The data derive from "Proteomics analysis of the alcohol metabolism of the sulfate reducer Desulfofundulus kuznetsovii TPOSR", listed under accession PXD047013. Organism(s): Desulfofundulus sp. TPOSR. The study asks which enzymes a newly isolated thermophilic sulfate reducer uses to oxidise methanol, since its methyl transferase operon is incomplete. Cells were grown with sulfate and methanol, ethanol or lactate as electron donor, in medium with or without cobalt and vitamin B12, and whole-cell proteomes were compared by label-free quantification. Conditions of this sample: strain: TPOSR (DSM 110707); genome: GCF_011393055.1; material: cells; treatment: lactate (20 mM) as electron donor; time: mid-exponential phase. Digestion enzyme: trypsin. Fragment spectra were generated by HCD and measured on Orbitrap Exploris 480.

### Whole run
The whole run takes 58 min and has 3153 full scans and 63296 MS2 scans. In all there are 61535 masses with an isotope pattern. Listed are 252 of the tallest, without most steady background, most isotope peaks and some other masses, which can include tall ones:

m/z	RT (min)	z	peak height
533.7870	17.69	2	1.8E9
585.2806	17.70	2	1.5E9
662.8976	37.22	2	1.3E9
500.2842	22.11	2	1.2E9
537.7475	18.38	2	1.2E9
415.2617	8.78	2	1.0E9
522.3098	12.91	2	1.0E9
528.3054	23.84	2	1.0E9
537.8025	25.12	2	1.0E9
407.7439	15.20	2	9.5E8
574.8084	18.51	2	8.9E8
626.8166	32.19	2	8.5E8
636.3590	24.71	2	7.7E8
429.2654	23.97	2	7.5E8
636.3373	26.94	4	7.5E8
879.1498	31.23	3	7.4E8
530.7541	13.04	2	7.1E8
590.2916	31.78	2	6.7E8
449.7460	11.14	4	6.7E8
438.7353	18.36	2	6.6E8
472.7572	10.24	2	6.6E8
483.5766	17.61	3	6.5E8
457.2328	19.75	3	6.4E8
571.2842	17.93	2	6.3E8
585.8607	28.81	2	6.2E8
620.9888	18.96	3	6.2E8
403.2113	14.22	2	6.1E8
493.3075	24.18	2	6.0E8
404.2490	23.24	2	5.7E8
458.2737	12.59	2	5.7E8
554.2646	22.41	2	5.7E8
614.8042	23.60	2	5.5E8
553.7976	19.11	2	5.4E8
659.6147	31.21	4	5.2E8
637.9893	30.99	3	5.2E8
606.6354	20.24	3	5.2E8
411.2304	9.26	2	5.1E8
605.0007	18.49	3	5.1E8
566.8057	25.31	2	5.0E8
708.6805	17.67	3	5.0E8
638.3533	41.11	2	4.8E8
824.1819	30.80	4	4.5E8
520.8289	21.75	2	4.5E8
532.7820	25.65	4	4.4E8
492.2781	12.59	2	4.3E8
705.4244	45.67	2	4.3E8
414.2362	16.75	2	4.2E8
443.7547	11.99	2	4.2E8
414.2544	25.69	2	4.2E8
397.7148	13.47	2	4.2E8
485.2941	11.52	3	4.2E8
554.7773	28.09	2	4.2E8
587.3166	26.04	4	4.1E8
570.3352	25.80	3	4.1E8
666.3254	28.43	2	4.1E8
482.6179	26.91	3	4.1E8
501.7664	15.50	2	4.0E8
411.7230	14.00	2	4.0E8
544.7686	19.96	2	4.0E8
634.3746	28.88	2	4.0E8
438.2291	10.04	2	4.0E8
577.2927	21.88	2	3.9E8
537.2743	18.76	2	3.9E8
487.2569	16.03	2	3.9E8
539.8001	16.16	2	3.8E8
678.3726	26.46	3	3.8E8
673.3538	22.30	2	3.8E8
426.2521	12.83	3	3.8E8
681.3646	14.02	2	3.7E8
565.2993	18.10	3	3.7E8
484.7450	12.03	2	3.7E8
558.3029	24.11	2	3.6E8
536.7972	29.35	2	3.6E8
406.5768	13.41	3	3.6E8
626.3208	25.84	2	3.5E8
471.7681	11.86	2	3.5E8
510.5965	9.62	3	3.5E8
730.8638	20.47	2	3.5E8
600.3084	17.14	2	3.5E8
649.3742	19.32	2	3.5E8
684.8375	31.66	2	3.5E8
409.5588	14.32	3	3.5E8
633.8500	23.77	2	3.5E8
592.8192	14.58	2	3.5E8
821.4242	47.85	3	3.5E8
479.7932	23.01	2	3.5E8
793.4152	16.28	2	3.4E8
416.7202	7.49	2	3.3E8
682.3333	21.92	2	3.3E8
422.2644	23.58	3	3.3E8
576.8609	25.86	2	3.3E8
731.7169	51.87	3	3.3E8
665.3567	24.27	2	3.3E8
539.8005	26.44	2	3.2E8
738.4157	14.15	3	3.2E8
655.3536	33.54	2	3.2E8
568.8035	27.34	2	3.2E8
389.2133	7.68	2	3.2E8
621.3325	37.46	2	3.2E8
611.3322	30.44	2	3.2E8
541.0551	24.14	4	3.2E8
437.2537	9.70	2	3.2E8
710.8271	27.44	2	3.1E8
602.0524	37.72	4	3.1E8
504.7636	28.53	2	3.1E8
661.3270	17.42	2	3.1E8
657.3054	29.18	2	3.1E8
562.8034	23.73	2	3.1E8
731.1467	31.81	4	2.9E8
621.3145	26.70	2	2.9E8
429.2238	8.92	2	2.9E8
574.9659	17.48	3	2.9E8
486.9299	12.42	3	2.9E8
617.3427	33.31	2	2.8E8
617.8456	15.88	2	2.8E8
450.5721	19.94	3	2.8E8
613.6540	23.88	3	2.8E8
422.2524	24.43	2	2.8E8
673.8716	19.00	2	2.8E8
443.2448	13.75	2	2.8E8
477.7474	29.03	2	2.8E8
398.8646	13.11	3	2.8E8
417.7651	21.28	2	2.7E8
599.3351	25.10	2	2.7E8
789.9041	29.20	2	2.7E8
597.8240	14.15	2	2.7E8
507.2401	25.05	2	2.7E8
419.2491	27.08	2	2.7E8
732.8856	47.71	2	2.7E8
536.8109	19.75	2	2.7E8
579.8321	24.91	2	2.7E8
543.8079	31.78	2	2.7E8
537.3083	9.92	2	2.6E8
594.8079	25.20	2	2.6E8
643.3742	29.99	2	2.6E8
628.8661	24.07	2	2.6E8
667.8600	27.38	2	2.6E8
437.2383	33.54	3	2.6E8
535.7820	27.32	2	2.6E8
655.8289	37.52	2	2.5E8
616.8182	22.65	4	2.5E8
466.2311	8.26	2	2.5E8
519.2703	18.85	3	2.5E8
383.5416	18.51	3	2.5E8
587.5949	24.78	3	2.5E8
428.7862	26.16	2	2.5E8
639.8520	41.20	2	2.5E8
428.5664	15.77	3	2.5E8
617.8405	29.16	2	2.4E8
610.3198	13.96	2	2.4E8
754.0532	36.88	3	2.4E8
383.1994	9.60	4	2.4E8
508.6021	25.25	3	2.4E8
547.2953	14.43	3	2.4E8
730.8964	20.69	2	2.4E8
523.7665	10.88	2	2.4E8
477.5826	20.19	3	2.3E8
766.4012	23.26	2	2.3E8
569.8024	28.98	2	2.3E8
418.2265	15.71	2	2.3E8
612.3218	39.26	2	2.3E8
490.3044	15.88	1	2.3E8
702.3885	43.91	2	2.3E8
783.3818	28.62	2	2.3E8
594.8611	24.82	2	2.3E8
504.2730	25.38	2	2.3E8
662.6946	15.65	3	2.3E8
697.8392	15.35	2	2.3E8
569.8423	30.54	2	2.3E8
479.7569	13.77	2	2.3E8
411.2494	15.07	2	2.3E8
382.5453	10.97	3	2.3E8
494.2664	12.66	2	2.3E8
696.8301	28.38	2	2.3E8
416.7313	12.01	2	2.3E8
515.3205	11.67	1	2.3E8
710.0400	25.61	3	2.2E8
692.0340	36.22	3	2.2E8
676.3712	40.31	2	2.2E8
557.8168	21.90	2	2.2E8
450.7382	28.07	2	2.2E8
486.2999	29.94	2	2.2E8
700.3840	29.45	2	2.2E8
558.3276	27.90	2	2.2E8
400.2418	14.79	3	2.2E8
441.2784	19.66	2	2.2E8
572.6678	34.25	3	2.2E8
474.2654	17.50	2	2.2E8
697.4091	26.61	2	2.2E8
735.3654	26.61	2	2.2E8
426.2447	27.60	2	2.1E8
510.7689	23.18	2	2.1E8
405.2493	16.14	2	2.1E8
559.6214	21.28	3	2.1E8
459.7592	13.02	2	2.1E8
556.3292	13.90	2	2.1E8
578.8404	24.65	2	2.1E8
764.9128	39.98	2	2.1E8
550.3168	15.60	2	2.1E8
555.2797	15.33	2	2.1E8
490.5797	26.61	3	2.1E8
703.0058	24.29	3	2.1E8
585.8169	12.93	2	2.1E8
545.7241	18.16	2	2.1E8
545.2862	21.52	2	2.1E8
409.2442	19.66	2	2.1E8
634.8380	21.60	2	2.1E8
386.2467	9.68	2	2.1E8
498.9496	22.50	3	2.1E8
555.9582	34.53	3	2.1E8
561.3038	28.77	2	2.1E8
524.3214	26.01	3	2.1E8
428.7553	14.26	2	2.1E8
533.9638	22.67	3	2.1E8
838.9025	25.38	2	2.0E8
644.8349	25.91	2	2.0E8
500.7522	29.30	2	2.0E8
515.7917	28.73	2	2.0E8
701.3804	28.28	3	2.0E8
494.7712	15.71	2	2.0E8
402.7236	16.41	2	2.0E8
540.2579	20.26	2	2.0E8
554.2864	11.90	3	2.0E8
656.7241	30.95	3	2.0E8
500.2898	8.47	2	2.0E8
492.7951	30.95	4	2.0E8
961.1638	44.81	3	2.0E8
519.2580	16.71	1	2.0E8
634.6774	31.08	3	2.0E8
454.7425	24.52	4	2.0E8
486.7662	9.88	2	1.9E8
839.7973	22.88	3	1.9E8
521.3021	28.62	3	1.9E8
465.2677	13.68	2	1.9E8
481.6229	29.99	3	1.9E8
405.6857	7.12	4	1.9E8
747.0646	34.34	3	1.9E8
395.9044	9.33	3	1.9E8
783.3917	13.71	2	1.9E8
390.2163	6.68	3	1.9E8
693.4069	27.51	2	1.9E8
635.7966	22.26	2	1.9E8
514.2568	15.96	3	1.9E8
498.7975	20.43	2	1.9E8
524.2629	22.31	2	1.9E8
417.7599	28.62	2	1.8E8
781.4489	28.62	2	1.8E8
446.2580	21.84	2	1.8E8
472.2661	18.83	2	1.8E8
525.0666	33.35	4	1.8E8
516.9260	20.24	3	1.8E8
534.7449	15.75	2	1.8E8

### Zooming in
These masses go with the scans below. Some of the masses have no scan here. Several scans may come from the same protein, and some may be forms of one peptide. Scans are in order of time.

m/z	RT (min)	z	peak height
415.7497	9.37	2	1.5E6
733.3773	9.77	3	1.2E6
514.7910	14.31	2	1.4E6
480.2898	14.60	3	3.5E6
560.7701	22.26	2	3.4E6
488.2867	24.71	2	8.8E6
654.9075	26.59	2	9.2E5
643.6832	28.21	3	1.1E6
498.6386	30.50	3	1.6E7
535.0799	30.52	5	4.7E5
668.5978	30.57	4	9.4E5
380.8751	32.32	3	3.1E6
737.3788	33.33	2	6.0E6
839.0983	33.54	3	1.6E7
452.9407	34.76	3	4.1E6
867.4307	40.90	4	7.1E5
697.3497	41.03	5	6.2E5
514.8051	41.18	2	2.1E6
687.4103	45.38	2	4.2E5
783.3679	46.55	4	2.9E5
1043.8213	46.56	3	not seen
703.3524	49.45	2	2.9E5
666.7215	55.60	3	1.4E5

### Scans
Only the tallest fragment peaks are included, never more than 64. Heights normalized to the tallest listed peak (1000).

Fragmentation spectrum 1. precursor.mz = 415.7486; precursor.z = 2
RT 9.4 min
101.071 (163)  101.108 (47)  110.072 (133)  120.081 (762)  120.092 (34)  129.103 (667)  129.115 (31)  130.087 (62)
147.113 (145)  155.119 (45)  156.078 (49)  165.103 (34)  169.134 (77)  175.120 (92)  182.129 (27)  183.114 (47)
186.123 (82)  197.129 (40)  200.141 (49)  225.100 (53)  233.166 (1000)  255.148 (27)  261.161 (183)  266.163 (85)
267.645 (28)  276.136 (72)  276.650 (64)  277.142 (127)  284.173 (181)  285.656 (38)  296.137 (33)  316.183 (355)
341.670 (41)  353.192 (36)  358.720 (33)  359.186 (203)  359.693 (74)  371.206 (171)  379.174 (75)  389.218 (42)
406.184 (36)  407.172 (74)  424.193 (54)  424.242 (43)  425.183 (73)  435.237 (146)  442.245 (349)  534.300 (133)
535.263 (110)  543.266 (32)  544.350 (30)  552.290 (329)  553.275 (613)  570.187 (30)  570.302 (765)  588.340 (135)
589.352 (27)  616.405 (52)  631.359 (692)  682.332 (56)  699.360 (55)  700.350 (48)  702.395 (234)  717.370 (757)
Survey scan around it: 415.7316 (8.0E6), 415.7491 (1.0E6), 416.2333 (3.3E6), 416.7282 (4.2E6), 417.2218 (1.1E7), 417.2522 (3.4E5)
Best candidate: KAPVYPR
ID confidence: 0.98
Protein: SpoVT-AbrB domain-containing protein (SAMN02745219_00128, A0A1M6AG85, Desulfofundulus thermosubterraneus)
Matched peaks: y1 +R 175.120, y3 +YP 435.237, y4 +V 534.300, y5 +P 631.359, y5^2 316.183, y6 +A 702.395, b2 +KA 200.141, y2-NH3 255.148, b2-H2O 182.129, b2-NH3 183.114, a1 101.108, Imm-R 129.115
Probably mixed in: LFQASHK (2+), giving y1 147.113, b2 261.161, y2 284.173, y3 371.206, b3 389.218, y4 442.245, y5 570.302, y6 717.370

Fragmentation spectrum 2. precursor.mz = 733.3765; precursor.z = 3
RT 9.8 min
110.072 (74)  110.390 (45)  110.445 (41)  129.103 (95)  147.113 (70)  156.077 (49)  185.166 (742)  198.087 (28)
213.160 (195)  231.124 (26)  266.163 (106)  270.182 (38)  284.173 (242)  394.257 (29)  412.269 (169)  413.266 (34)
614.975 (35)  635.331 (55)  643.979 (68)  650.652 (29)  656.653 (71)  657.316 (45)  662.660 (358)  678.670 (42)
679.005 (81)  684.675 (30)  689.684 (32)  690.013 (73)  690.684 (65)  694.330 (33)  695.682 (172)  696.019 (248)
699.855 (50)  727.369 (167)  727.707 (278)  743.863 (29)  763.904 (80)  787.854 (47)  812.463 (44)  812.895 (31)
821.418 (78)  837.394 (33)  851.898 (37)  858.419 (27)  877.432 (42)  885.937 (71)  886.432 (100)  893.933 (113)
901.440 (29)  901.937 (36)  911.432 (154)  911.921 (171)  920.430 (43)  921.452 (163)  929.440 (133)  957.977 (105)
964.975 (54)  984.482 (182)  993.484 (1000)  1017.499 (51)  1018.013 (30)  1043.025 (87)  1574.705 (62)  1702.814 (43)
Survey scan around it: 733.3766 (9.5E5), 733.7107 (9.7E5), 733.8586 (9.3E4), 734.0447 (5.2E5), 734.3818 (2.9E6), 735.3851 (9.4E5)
Best candidate: LVGSAEDKEGREDVSVDKHK
ID confidence: 0.99
Protein: SpoVT-AbrB domain-containing protein (SAMN02745219_00128, A0A1M6AG85, Desulfofundulus thermosubterraneus)
Matched peaks: y1 +K 147.113, y2 +H 284.173, y3 +K 412.269, y7 812.463, y11^2 635.331, y12^2 +E 699.855, y13^2 +K 763.904, y14^2 +D 821.418, y15^2 +E 885.937, y16^2 +A 921.452, y17^2 +S 964.975, y18^2 +G 993.484, y18^3 662.660, y19^2 +V 1043.025, y19^3 695.682, b2 +LV 213.160, b3 +G 270.182, b17^2 893.933, b18^2 +K 957.977, y1-H2O 129.103, y2-H2O 266.163, y3-H2O 394.257, y14-NH3^2 812.895, y15-NH3^2 877.432, y18-H2O^2 984.482, b19-H2O^2 1017.499, a2 185.166, p-H2O^3 727.369, p-NH3^3 727.707, Imm-H 110.072, y19^3 isotope 696.019, y15^2 isotope 886.432

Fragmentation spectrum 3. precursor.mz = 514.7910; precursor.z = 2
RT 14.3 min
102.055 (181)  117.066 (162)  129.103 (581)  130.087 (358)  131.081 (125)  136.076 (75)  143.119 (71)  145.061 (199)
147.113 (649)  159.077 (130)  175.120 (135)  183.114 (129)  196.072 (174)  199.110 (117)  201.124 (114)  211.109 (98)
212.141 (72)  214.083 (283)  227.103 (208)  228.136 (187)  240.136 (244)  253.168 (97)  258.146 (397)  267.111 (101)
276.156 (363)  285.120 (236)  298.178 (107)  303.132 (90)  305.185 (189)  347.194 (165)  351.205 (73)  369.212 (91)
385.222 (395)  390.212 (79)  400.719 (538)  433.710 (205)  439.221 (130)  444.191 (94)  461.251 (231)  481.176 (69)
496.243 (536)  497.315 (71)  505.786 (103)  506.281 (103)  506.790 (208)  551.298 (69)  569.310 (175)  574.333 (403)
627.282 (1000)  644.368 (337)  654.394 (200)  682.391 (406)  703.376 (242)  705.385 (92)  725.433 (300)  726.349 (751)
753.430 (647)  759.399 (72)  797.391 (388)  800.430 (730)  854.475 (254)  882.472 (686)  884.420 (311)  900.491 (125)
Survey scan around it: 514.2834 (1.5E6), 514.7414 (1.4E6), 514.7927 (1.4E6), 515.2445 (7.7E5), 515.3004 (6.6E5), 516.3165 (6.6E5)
Best candidate: LRDPSLAEK
ID confidence: 0.99
Protein: Trehalose synthase (ADP-glucose) (SAMN02745219_00154, A0A1M6AI09, Desulfofundulus thermosubterraneus)
Matched peaks: y1 +K 147.113, y2 +E 276.156, y3 +A 347.194, y6 +PSL 644.368, y7 +D 759.399, b3 +LRD 385.222, b5 +PS 569.310, b6 +L 682.391, b7 +A 753.430, b8 +E 882.472, y1-H2O 129.103, y1-NH3 130.087, y2-H2O 258.146, b2-NH3 253.168, b5-H2O 551.298, a6 654.394, a7 725.433, a8 854.475, p-H2O^2 505.786, p-NH3^2 506.281, int PSL 298.178, Imm-E 102.055

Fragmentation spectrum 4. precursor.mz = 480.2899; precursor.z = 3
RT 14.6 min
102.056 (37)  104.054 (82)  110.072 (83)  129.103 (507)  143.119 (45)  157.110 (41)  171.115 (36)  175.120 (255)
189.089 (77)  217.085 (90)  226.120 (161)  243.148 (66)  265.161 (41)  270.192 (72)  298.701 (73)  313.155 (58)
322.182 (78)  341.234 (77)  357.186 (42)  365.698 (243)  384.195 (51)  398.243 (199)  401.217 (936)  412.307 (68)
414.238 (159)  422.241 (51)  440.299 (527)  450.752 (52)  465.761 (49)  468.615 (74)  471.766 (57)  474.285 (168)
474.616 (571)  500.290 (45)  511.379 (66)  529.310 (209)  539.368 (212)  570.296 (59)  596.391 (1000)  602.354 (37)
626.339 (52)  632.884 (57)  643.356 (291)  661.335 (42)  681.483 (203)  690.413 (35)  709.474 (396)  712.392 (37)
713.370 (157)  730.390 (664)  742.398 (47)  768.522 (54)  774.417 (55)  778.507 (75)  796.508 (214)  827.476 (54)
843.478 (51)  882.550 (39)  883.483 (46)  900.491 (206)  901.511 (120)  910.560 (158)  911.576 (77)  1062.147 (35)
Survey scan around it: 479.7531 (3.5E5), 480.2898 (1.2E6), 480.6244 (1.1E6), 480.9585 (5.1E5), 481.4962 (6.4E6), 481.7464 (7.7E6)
Best candidate: RIAVVGLSNKPER
ID confidence: 0.99
Protein: CoA-binding domain-containing protein (SAMN02745219_02814, A0A1M6K841, Desulfofundulus thermosubterraneus)
Matched peaks: y1 +R 175.120, y3 +PE 401.217, y4 +K 529.310, y4^2 265.161, y5 +N 643.356, y5^2 322.182, y6 +S 730.390, y6^2 365.698, y7 +L 843.478, y7^2 422.241, y8 +G 900.491, y8^2 450.752, y9^2 +V 500.290, b2 +RI 270.192, b3 +A 341.234, b3^2 171.115, b4 +V 440.299, b5 +V 539.368, b6 +G 596.391, b6^2 298.701, b7 +L 709.474, b8 +S 796.508, b9 +N 910.560, b12^2 +KPE 632.884, y1-H2O 157.110, y3-NH3 384.195, y5-NH3 626.339, y6-NH3 713.370, y6-NH3^2 357.186, y8-NH3 883.483, b8-H2O 778.507, a4 412.307, a7 681.483, p-H2O^3 474.285, p-NH3^3 474.616, int NK 243.148, Imm-E 102.056

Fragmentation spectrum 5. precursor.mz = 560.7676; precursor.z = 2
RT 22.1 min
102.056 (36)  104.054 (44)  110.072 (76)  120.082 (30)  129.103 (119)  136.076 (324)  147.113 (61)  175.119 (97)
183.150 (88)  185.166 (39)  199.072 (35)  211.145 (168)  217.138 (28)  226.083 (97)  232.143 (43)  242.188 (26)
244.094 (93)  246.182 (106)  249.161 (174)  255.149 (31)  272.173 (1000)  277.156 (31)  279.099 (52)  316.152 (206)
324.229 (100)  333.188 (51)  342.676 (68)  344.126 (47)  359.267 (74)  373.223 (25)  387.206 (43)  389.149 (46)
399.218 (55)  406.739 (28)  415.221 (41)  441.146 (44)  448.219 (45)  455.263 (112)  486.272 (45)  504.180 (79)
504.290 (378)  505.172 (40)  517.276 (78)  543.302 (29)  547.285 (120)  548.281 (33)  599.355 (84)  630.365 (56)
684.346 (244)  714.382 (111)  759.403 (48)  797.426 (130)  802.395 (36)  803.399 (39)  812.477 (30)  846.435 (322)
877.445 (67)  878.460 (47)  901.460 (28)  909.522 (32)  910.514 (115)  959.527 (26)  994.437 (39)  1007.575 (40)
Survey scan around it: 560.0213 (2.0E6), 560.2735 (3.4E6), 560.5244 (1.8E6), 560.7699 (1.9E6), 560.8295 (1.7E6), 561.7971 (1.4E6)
Best candidate: ENYDLVDPR
ID confidence: 0.99
Protein: Trehalose synthase (ADP-glucose) (SAMN02745219_00154, A0A1M6AI09, Desulfofundulus thermosubterraneus)
Matched peaks: y1 +R 175.119, y2 +P 272.173, y4 +VD 486.272, y5 +L 599.355, y6 +D 714.382, y7 +Y 877.445, b2 +EN 244.094, y2-NH3 255.149, b2-H2O 226.083, b3-H2O 389.149, b4-H2O 504.180, a1 102.056, Imm-Y 136.076

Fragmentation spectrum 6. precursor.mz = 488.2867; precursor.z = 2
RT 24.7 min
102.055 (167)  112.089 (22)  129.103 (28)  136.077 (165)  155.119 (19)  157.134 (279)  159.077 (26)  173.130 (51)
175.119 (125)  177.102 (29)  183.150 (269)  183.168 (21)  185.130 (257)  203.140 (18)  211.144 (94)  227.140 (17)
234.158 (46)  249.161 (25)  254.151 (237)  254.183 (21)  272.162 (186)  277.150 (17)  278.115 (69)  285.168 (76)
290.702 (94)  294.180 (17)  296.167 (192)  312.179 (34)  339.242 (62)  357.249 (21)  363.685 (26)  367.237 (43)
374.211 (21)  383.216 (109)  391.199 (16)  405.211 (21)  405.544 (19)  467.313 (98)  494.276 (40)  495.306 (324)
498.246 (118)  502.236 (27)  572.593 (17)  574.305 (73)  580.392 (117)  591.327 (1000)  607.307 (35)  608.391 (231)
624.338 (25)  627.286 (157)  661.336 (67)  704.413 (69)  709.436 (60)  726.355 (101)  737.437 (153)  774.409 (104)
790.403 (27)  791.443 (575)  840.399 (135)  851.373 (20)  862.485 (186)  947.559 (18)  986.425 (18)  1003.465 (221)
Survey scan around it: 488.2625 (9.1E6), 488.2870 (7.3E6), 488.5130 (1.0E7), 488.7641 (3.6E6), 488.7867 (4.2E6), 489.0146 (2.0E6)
Best candidate: LASLPGVYR
ID confidence: 0.99
Protein: Putative Mg2+ transporter-C (MgtC) family protein (SAMN02745219_00302, A0A1M6B487, Desulfofundulus thermosubterraneus)
Matched peaks: y1 +R 175.119, y4 +GVY 494.276, y5 +P 591.327, y5^2 296.167, y6 +L 704.413, y7 +S 791.443, y8 +A 862.485, b2 +LA 185.130, b3 +S 272.162, y5-NH3 574.305, y7-NH3 774.409, b3-H2O 254.151, b4-H2O 367.237, a2 157.134, int AS 159.077, int LP-CO 183.150, int LP 211.144, Imm-R-NH3 112.089, Imm-Y 136.077

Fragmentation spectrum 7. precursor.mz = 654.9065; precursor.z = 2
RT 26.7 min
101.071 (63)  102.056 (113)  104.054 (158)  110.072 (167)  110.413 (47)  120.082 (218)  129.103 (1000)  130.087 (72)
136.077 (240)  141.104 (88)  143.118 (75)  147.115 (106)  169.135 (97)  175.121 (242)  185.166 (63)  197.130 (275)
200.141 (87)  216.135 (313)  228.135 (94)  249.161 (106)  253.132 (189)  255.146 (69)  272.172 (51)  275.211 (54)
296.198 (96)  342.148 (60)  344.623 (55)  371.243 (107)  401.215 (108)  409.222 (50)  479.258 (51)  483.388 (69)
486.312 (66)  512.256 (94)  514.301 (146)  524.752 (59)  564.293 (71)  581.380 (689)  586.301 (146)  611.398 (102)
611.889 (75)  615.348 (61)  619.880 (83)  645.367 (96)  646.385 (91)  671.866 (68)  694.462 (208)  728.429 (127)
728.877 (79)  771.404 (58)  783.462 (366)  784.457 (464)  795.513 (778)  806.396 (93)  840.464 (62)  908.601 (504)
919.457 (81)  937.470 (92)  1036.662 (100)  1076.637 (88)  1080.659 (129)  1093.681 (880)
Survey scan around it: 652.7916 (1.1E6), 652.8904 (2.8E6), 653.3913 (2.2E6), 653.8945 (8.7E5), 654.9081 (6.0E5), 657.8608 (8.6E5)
Best candidate: SKGQITLPLPVR
ID confidence: 0.99
Protein: SpoVT-AbrB domain-containing protein (SAMN02745219_00128, A0A1M6AG85, Desulfofundulus thermosubterraneus)
Matched peaks: y1 +R 175.121, y3 +PV 371.243, y5 +PL 581.380, y6 +L 694.462, y7 +T 795.513, y8 +I 908.601, y9 +Q 1036.662, y10 +G 1093.681, y11^2 +K 611.398, b2 +SK 216.135, b4 +GQ 401.215, b5 +I 514.301, b6 +T 615.348, b7 +L 728.429, y10-NH3 1076.637, b3-H2O 255.146, p-NH3^2 646.385, int PV-CO 169.135, int PV 197.130, Imm-Q 101.071

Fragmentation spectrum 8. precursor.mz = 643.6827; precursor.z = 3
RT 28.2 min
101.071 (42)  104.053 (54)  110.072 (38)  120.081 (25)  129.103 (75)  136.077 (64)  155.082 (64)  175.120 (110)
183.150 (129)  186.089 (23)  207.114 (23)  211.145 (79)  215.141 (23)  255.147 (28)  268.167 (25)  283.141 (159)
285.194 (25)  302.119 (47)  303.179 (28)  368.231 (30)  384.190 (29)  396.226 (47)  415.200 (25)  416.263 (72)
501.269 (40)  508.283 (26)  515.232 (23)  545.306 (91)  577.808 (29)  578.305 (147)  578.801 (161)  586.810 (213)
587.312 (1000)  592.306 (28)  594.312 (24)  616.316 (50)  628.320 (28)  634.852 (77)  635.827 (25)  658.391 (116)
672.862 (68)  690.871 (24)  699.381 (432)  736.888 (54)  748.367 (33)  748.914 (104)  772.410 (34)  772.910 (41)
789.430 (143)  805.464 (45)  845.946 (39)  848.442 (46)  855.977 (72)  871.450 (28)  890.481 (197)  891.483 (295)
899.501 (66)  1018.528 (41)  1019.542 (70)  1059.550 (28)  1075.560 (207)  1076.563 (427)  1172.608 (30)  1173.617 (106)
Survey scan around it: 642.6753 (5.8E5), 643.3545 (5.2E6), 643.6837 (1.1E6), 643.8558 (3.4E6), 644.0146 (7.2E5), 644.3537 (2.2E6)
Best candidate: MSTLVPIVVEQTNRGER
ID confidence: 0.90
Protein: ATP-dependent Clp protease proteolytic subunit (clpP, A0A1M6IYQ1, Desulfofundulus thermosubterraneus)
Matched peaks: y1 +R 175.120, y10^2 594.312, y12^2 +PI 699.381, y13^2 +V 748.914, y14^2 +L 805.464, y15^2 +T 855.977, y16^2 +S 899.501, y12-NH3^2 690.871, b3-H2O 302.119, b4-H2O 415.200, Imm-Q 101.071, Imm-M 104.053

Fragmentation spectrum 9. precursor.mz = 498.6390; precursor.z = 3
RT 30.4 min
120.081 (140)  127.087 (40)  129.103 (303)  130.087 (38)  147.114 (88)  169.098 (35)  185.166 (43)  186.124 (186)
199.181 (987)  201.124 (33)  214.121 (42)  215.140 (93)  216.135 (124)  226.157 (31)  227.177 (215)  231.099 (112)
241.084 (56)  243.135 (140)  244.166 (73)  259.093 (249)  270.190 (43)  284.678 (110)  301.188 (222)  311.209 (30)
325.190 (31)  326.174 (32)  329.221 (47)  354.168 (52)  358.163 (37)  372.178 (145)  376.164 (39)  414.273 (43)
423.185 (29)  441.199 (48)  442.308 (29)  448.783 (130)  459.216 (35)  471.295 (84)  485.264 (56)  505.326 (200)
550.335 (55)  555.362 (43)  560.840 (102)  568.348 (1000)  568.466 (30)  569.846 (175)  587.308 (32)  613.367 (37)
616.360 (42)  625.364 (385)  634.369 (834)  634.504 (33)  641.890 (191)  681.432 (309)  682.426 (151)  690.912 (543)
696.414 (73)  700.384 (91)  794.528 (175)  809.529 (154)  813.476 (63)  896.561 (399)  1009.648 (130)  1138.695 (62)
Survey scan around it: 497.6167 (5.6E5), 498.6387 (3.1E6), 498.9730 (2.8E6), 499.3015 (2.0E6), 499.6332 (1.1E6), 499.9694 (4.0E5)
Best candidate: not identified

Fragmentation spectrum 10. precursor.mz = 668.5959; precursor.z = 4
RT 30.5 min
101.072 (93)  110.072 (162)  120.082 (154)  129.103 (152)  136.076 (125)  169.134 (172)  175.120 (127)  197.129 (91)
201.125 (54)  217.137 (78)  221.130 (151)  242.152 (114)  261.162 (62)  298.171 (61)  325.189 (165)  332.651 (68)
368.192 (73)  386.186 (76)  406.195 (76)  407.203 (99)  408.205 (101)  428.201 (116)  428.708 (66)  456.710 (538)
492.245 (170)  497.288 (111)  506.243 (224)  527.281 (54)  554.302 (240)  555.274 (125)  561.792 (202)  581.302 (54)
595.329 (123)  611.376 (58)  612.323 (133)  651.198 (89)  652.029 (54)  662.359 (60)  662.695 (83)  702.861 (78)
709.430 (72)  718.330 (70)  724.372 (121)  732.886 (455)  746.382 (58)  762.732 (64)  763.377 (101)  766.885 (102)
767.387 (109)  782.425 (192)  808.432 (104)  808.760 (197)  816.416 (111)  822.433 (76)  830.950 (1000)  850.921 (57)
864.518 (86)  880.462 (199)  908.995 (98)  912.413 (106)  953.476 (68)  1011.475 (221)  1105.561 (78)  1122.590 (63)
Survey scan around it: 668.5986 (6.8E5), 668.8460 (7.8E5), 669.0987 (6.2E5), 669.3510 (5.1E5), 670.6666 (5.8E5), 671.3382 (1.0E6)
Best candidate: TFHNAFHGVPVQITPAMLDTYRR
ID confidence: 0.99
Protein: Trehalose synthase (ADP-glucose) (SAMN02745219_00154, A0A1M6AI09, Desulfofundulus thermosubterraneus)
Matched peaks: y1 +R 175.120, y4 +TYR 595.329, y4^2 298.171, y9 1122.590, y9^2 561.792, y10^2 +T 612.323, y12^2 +QI 732.886, y13^2 +V 782.425, y14^2 +P 830.950, y14^3 554.302, y16^2 +GV 908.995, y20^3 762.732, y21^3 +H 808.432, b3 +TFH 386.186, b6 +NAF 718.330, b7^2 +H 428.201, b8 +G 912.413, b8^2 456.710, b9 +V 1011.475, b9^2 506.243, y9-NH3 1105.561, y12-NH3^2 724.372, y14-NH3^2 822.433, b14-NH3^2 766.885, b16-NH3^2 850.921, a2 221.130, int VP-CO 169.134, int VP 197.129, int QI 242.152, int PVQ 325.189, Imm-Q 101.072, Imm-H 110.072, Imm-F 120.082, Imm-Y 136.076, b14-NH3^2 isotope 767.387, y21^3 isotope 808.760

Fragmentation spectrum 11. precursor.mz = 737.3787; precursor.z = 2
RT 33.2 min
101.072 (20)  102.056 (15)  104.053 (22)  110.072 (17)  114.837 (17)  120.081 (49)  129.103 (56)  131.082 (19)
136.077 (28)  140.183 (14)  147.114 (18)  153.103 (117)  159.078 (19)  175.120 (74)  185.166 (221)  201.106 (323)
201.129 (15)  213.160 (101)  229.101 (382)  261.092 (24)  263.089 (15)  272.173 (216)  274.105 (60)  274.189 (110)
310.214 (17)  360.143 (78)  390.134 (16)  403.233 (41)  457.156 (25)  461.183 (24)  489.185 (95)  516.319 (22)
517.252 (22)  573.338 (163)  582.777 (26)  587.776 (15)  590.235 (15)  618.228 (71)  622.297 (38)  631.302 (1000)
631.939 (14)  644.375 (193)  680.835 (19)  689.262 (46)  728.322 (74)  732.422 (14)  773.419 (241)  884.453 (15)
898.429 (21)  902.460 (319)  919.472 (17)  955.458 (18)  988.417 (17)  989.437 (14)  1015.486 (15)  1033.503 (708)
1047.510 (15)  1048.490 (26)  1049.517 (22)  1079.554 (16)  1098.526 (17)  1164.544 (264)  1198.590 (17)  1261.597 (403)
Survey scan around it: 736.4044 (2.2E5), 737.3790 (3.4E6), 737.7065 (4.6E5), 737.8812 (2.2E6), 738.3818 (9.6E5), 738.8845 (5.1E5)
Best candidate: LVPMMQ(deam)EAGLEVR
ID confidence: 0.99
Protein: Trehalose synthase (ADP-glucose) (SAMN02745219_00154, A0A1M6AI09, Desulfofundulus thermosubterraneus)
Matched peaks: y1 +R 175.120, y2 +V 274.189, y3 +E 403.233, y4 +L 516.319, y5 +G 573.338, y6 +A 644.375, y7 +E 773.419, y8 +Q(deam) 902.460, y9 +M 1033.503, y9^2 517.252, y10 +M 1164.544, y10^2 582.777, y11 +P 1261.597, y11^2 631.302, y12^2 +V 680.835, b2 +LV 213.160, b3 +P 310.214, y8-H2O 884.453, y9-H2O 1015.486, y11-H2O^2 622.297, a2 185.166, int PM-CO 201.106, int PM 229.101, int MQ(deam) 261.092, int MM 263.089, int PMM 360.143, int MQ(deam)E 390.134, int PMMQ(deam) 489.185, int PMMQ(deam)E 618.228, int PMMQ(deam)EA 689.262, Imm-E 102.056, Imm-M 104.053

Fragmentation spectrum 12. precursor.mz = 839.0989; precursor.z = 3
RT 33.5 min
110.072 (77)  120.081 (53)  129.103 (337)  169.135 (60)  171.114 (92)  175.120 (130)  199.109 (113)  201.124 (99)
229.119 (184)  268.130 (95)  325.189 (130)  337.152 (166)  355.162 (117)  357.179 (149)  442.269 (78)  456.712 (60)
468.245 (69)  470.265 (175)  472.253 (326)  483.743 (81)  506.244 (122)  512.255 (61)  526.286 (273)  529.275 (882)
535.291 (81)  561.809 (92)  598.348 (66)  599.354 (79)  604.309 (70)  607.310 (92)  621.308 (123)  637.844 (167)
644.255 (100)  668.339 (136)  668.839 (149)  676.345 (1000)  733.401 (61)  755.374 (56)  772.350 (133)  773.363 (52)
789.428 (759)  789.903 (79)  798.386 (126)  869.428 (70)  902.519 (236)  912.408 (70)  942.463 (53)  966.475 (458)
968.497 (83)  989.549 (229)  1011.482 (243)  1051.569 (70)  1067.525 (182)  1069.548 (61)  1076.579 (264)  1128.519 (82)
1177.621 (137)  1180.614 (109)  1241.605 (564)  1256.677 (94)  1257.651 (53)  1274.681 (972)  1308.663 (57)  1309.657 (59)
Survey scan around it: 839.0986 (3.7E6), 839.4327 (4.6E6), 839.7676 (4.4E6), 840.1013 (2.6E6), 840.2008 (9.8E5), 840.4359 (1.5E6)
Against scan 10, the neutral mass is about 156.08 Da lighter. The peaks in common include scan 10's b8, b8^2, b9, b9^2 and y1. Shifted by that mass, divided by the ion's charge: scan 10's y9^2 to 483.743 (y8^2 here).
Best candidate: TFHNAFHGVPVQITPAMLDTYR
ID confidence: 0.90
Protein: Trehalose synthase (ADP-glucose) (SAMN02745219_00154, A0A1M6AI09, Desulfofundulus thermosubterraneus)
Matched peaks: y1 +R 175.120, y6 798.386, y7 +A 869.428, y8 +P 966.475, y8^2 483.743, y9 +T 1067.525, y10 +I 1180.614, y11 +Q 1308.663, b8 912.408, b8^2 456.712, b9 +V 1011.482, b9^2 506.244, b11^2 +PV 604.309, b12^2 +Q 668.339, Imm-H 110.072, Imm-F 120.081, b12^2 isotope 668.839, y11 isotope 1309.657

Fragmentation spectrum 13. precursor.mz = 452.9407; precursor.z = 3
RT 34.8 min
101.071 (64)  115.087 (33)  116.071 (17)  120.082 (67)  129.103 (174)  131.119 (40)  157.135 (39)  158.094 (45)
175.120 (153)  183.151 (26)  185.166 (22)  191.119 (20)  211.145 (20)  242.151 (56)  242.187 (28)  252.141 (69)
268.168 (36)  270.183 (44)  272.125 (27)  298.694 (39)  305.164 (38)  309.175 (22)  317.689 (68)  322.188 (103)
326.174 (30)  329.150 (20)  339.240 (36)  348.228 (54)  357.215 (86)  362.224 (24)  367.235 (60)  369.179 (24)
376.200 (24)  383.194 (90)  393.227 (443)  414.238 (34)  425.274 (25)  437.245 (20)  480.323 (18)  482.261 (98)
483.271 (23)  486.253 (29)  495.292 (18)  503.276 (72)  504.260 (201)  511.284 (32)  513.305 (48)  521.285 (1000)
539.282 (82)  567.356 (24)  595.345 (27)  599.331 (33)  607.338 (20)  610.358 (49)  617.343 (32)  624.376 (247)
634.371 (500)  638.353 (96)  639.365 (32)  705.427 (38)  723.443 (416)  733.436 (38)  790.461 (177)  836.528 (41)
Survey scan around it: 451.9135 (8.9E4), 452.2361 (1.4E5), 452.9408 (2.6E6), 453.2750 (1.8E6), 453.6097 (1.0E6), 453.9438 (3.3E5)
Best candidate: no reliable match

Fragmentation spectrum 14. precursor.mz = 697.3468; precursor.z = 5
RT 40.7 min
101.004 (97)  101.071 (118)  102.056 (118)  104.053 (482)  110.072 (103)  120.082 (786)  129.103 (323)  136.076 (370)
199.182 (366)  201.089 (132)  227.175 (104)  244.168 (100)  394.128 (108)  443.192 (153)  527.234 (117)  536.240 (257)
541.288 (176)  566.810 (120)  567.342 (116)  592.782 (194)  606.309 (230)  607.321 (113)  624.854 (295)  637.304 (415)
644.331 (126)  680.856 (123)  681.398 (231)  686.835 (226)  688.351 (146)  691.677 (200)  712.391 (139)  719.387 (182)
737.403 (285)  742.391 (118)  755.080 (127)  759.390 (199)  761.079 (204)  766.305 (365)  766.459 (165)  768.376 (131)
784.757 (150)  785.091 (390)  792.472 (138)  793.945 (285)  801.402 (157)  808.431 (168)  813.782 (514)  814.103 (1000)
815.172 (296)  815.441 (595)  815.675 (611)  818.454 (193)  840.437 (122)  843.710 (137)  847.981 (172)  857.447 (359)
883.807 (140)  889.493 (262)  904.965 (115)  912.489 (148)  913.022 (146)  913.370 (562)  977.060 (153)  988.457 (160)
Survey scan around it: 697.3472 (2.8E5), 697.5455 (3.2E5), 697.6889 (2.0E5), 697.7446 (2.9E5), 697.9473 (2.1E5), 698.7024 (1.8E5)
Best candidate: DTDRDFFM(ox)SAEEAKEYGIIDEVLTYRKPK
ID confidence: 0.90
Protein: ATP-dependent Clp protease proteolytic subunit (clpP, A0A1M6IYQ1, Desulfofundulus thermosubterraneus)
Matched peaks: y2 +PK 244.168, y6 792.472, y9^2 +EVL 567.342, y10^2 +D 624.854, y11^2 +I 681.398, y13^2 +GI 766.459, y14^2 +Y 847.981, y15^2 +E 912.489, y19^3 761.079, y20^3 +A 784.757, y21^3 +S 813.782, b13^2 766.305, y1-H2O 129.103, Imm-E 102.056, Imm-M 104.053, Imm-F 120.082, Imm-Y 136.076, y20^3 isotope 785.091

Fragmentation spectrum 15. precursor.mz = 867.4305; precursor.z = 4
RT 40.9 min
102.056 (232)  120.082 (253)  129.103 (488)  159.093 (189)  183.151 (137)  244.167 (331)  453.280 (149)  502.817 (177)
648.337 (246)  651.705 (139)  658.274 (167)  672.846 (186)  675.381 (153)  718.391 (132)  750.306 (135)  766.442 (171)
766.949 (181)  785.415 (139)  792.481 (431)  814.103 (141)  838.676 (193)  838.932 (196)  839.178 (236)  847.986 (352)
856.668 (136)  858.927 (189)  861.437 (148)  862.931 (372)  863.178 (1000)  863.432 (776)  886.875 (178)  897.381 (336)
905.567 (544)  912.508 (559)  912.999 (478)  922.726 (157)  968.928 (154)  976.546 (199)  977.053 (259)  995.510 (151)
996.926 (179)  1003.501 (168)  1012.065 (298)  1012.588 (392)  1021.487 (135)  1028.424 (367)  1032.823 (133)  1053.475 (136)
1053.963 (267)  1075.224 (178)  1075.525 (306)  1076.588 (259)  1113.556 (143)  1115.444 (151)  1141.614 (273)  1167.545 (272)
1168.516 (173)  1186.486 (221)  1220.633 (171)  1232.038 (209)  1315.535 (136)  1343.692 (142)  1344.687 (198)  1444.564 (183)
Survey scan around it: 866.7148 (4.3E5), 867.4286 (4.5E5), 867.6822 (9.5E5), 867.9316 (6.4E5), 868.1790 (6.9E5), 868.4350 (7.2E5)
Compared with scan 14, this peptide measures about 16.00 Da lighter. The peaks in common include that scan's y2, y6, y13^2, y14^2 and y15^2.
Best candidate: DTDRDFFMSAEEAKEYGIIDEVLTYRKPK
ID confidence: 0.99
Protein: ATP-dependent Clp protease proteolytic subunit (clpP, A0A1M6IYQ1, Desulfofundulus thermosubterraneus)
Matched peaks: y2 +PK 244.167, y6 792.481, y7 +L 905.567, y7^2 453.280, y8^2 +V 502.817, y13^2 766.442, y14^2 +Y 847.986, y15^2 +E 912.508, y16^2 +K 976.546, y17^2 +A 1012.065, y18^2 +E 1076.588, y28^4 838.676, b6 750.306, b7 +F 897.381, b8 +M 1028.424, b9 +S 1115.444, b10 +A 1186.486, b11 +E 1315.535, b11^2 658.274, b12 +E 1444.564, b15^2 +AKE 886.875, b17^2 +YG 996.926, b18^2 +I 1053.475, b21^2 +IDE 1232.038, y1-H2O 129.103, p-H2O^4 862.931, p-NH3^4 863.178, Imm-E 102.056, Imm-F 120.082, y13^2 isotope 766.949, y28^4 isotope 838.932, y28^4 2nd isotope 839.178, p-NH3^4 isotope 863.432, y16^2 isotope 977.053

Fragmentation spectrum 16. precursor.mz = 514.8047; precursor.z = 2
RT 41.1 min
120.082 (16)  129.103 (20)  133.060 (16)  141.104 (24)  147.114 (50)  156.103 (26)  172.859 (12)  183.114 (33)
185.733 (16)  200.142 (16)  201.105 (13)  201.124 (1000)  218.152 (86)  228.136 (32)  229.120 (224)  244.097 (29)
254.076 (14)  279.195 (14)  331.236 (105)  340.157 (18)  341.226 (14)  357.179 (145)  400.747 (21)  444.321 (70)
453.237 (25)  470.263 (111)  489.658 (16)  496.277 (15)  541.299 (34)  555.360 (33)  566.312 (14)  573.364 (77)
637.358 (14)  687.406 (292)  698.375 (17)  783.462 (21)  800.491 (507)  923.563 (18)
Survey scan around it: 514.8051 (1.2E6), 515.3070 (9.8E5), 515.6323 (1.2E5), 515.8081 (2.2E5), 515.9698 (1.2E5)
Best candidate: DILNELLAK
ID confidence: 0.99
Protein: ATP-dependent Clp protease proteolytic subunit (clpP, A0A1M6IYQ1, Desulfofundulus thermosubterraneus)
Matched peaks: y1 +K 147.114, y2 +A 218.152, y3 +L 331.236, y4 +L 444.321, y5 +E 573.364, y6 +N 687.406, y7 +L 800.491, y7^2 400.747, b2 +DI 229.120, b6 698.375, y1-H2O 129.103, y2-H2O 200.142, y7-NH3 783.462, a2 201.124, int LN 228.136, int LNE 357.179, int ILNE 470.263

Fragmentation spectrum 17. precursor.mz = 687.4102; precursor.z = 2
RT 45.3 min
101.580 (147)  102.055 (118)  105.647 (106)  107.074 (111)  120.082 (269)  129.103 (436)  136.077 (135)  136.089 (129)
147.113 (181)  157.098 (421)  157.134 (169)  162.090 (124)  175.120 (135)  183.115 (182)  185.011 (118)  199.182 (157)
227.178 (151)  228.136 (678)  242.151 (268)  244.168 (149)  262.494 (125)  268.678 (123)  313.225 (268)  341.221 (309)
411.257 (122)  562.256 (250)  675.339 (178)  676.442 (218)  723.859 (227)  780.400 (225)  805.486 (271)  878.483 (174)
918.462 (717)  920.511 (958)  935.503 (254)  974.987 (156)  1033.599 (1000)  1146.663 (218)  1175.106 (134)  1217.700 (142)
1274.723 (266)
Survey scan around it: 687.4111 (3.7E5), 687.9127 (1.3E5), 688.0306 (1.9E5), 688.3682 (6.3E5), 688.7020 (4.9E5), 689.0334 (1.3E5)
Best candidate: VGALLDEFGLIVK
ID confidence: 0.99
Protein: Putative Mg2+ transporter-C (MgtC) family protein (SAMN02745219_00302, A0A1M6B487, Desulfofundulus thermosubterraneus)
Matched peaks: y1 +K 147.113, y6 676.442, y7 +E 805.486, y8 +D 920.511, y9 +L 1033.599, y10 +L 1146.663, y11 +A 1217.700, y12 +G 1274.723, b2 +VG 157.098, b3 +A 228.136, b4 +L 341.221, a2 129.103, a4 313.225, int LL-CO 199.182, int LL 227.178, int GAL 242.151, Imm-E 102.055, Imm-F 120.082

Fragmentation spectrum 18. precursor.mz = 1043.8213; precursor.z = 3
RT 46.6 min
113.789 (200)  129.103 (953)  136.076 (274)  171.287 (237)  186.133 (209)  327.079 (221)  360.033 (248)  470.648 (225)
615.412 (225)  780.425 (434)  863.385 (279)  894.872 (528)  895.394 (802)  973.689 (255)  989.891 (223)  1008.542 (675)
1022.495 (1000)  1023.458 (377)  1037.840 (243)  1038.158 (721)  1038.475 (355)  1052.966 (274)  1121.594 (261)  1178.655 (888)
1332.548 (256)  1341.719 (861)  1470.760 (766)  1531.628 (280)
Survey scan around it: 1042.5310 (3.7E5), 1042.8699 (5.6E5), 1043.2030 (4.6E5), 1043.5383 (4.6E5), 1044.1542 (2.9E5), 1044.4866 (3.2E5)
Best candidate: DTDRDFFM(ox)SAEEAKEYGIIDEVLTYR
ID confidence: 0.60
Close rivals: other (0.40)
Protein: ATP-dependent Clp protease proteolytic subunit (clpP, A0A1M6IYQ1, Desulfofundulus thermosubterraneus), if the peptide is right
Matched peaks: y6 780.425, y8 +ID 1008.542, y10 +GI 1178.655, y11 +Y 1341.719, y12 +E 1470.760, b13 1531.628, b15^2 +KE 894.872, b18-NH3^2 1052.966, p-CH4SO^3 1022.495, p-H2O^3 1037.840, p-NH3^3 1038.158, Imm-Y 136.076

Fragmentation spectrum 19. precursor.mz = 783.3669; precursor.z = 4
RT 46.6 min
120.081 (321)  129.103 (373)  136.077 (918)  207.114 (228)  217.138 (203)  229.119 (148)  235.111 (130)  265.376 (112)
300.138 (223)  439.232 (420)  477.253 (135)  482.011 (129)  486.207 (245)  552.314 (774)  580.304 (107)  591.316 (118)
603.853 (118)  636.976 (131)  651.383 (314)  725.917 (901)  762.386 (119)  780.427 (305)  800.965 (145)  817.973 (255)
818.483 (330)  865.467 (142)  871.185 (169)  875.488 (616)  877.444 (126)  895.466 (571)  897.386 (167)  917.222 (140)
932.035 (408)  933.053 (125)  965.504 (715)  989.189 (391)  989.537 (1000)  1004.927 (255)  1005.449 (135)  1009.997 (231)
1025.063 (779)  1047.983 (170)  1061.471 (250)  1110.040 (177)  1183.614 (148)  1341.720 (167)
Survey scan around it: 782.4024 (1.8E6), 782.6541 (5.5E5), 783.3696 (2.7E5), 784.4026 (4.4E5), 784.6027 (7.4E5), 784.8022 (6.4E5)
Best candidate: DTDRDFFM(ox)SAEEAKEYGIIDEVLTYR isolated at M+1
ID confidence: 0.90
Protein: ATP-dependent Clp protease proteolytic subunit (clpP, A0A1M6IYQ1, Desulfofundulus thermosubterraneus)
Matched peaks: y3 +TYR 439.232, y4 +L 552.314, y5 +V 651.383, y6 +E 780.427, y7 +D 895.466, y11 1341.720, b7 897.386, b17^2 1004.927, b18^2 +I 1061.471, y7-H2O 877.444, Imm-F 120.081, Imm-Y 136.077

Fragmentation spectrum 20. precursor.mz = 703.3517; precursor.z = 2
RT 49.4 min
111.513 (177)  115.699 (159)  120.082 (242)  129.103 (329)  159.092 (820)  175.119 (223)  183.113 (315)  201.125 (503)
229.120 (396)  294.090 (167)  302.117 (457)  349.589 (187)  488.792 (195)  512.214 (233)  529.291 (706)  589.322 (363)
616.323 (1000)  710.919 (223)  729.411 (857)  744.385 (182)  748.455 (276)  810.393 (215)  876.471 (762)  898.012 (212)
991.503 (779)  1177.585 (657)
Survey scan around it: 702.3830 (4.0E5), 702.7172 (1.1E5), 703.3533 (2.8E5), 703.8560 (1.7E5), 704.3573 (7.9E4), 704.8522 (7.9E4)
Best candidate: EVWDFLSPWAR
ID confidence: 0.99
Protein: Trehalose synthase (ADP-glucose) (SAMN02745219_00154, A0A1M6AI09, Desulfofundulus thermosubterraneus)
Matched peaks: y1 +R 175.119, y4 +PWA 529.291, y5 +S 616.323, y6 +L 729.411, y7 +F 876.471, y8 +D 991.503, y9 +W 1177.585, b2 +EV 229.120, b4-H2O 512.214, a2 201.125, int WD 302.117, Imm-F 120.082, Imm-W 159.092

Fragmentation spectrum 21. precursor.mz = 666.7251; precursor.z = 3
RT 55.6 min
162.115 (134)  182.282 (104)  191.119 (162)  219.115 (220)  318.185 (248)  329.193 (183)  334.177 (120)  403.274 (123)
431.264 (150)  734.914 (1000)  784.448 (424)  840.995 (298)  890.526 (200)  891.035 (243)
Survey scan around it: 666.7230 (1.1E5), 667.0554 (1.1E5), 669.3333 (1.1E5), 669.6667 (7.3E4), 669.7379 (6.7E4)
Best candidate: AFVLVPLADLAPDLVIPGR + a sodium ion in place of a proton (+21.982 Da) (site open)
ID confidence: 0.40
Close rivals: other (0.60)
Protein: 2-amino-4-hydroxy-6-hydroxymethyldihydropteridine diphosphokinase (SAMN02745219_01054, A0A1M6DYJ8, Desulfofundulus thermosubterraneus), if the peptide is right
Matched peaks: y3 +PGR 329.193, y14^2 734.914, y15^2 +V 784.448, y16^2 +L 840.995, y17^2 +V 890.526, b2 +AF 219.115, b3 +V 318.185, b4 +L 431.264, a2 191.119, a4 403.274

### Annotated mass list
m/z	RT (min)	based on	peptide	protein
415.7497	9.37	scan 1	KAPVYPR	SpoVT-AbrB domain-containing protein (A0A1M6AG85)
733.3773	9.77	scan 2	LVGSAEDKEGREDVSVDKHK	SpoVT-AbrB domain-containing protein (A0A1M6AG85)
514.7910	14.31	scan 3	LRDPSLAEK	Trehalose synthase (ADP-glucose) (A0A1M6AI09)
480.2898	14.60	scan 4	RIAVVGLSNKPER	CoA-binding domain-containing protein (A0A1M6K841)
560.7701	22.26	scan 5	ENYDLVDPR	Trehalose synthase (ADP-glucose) (A0A1M6AI09)
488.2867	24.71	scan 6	LASLPGVYR	Putative Mg2+ transporter-C (MgtC) family protein (A0A1M6B487)
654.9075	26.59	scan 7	SKGQITLPLPVR	SpoVT-AbrB domain-containing protein (A0A1M6AG85)
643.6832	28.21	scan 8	MSTLVPIVVEQTNRGER	clpP
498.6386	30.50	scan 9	not assigned	-
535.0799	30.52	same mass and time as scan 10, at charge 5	TFHNAFHGVPVQITPAMLDTYRR	Trehalose synthase (ADP-glucose) (A0A1M6AI09)
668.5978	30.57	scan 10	TFHNAFHGVPVQITPAMLDTYRR	Trehalose synthase (ADP-glucose) (A0A1M6AI09)
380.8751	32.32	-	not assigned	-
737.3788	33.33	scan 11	LVPMMQ(deam)EAGLEVR	Trehalose synthase (ADP-glucose) (A0A1M6AI09)
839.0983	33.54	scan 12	TFHNAFHGVPVQITPAMLDTYR	Trehalose synthase (ADP-glucose) (A0A1M6AI09)
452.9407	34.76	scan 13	not assigned	-
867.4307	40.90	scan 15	DTDRDFFMSAEEAKEYGIIDEVLTYRKPK	clpP
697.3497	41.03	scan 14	DTDRDFFM(ox)SAEEAKEYGIIDEVLTYRKPK	clpP
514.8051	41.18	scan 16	DILNELLAK	clpP
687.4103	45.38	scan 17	VGALLDEFGLIVK	Putative Mg2+ transporter-C (MgtC) family protein (A0A1M6B487)
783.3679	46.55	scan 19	DTDRDFFM(ox)SAEEAKEYGIIDEVLTYR isolated at M+1	clpP
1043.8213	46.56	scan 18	DTDRDFFM(ox)SAEEAKEYGIIDEVLTYR (uncertain)	clpP, if the peptide is right
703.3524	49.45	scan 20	EVWDFLSPWAR	Trehalose synthase (ADP-glucose) (A0A1M6AI09)
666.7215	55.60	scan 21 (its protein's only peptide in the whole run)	AFVLVPLADLAPDLVIPGR, carrying a sodium ion in place of a proton (+21.982 Da) at an undetermined site (only a guess)	2-amino-4-hydroxy-6-hydroxymethyldihydropteridine diphosphokinase (A0A1M6DYJ8), if the peptide is right (rests on one peptide)

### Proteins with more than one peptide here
- Scans 1, 2 and 7: 3 peptides of SpoVT-AbrB domain-containing protein (SAMN02745219_00128, A0A1M6AG85, Desulfofundulus thermosubterraneus). These scans cover residues 8-19, 43-49 and 59-78 of its 84 residues.
- Scans 3, 5, 10, 11, 12 and 20: 6 peptides of Trehalose synthase (ADP-glucose) (SAMN02745219_00154, A0A1M6AI09, Desulfofundulus thermosubterraneus). These scans cover residues 50-62, 78-100, 104-112, 151-161 and 360-368 of its 402 residues.
- Scans 6 and 17: 2 peptides of Putative Mg2+ transporter-C (MgtC) family protein (SAMN02745219_00302, A0A1M6B487, Desulfofundulus thermosubterraneus). These scans cover residues 164-176 and 210-218 of its 224 residues.
- Scans 8, 14, 15, 16 and 19: 4 peptides of ATP-dependent Clp protease proteolytic subunit (clpP, A0A1M6IYQ1, Desulfofundulus thermosubterraneus). These scans cover residues 1-17, 149-157 and 169-197 of its 197 residues. Scan 18 may belong here too.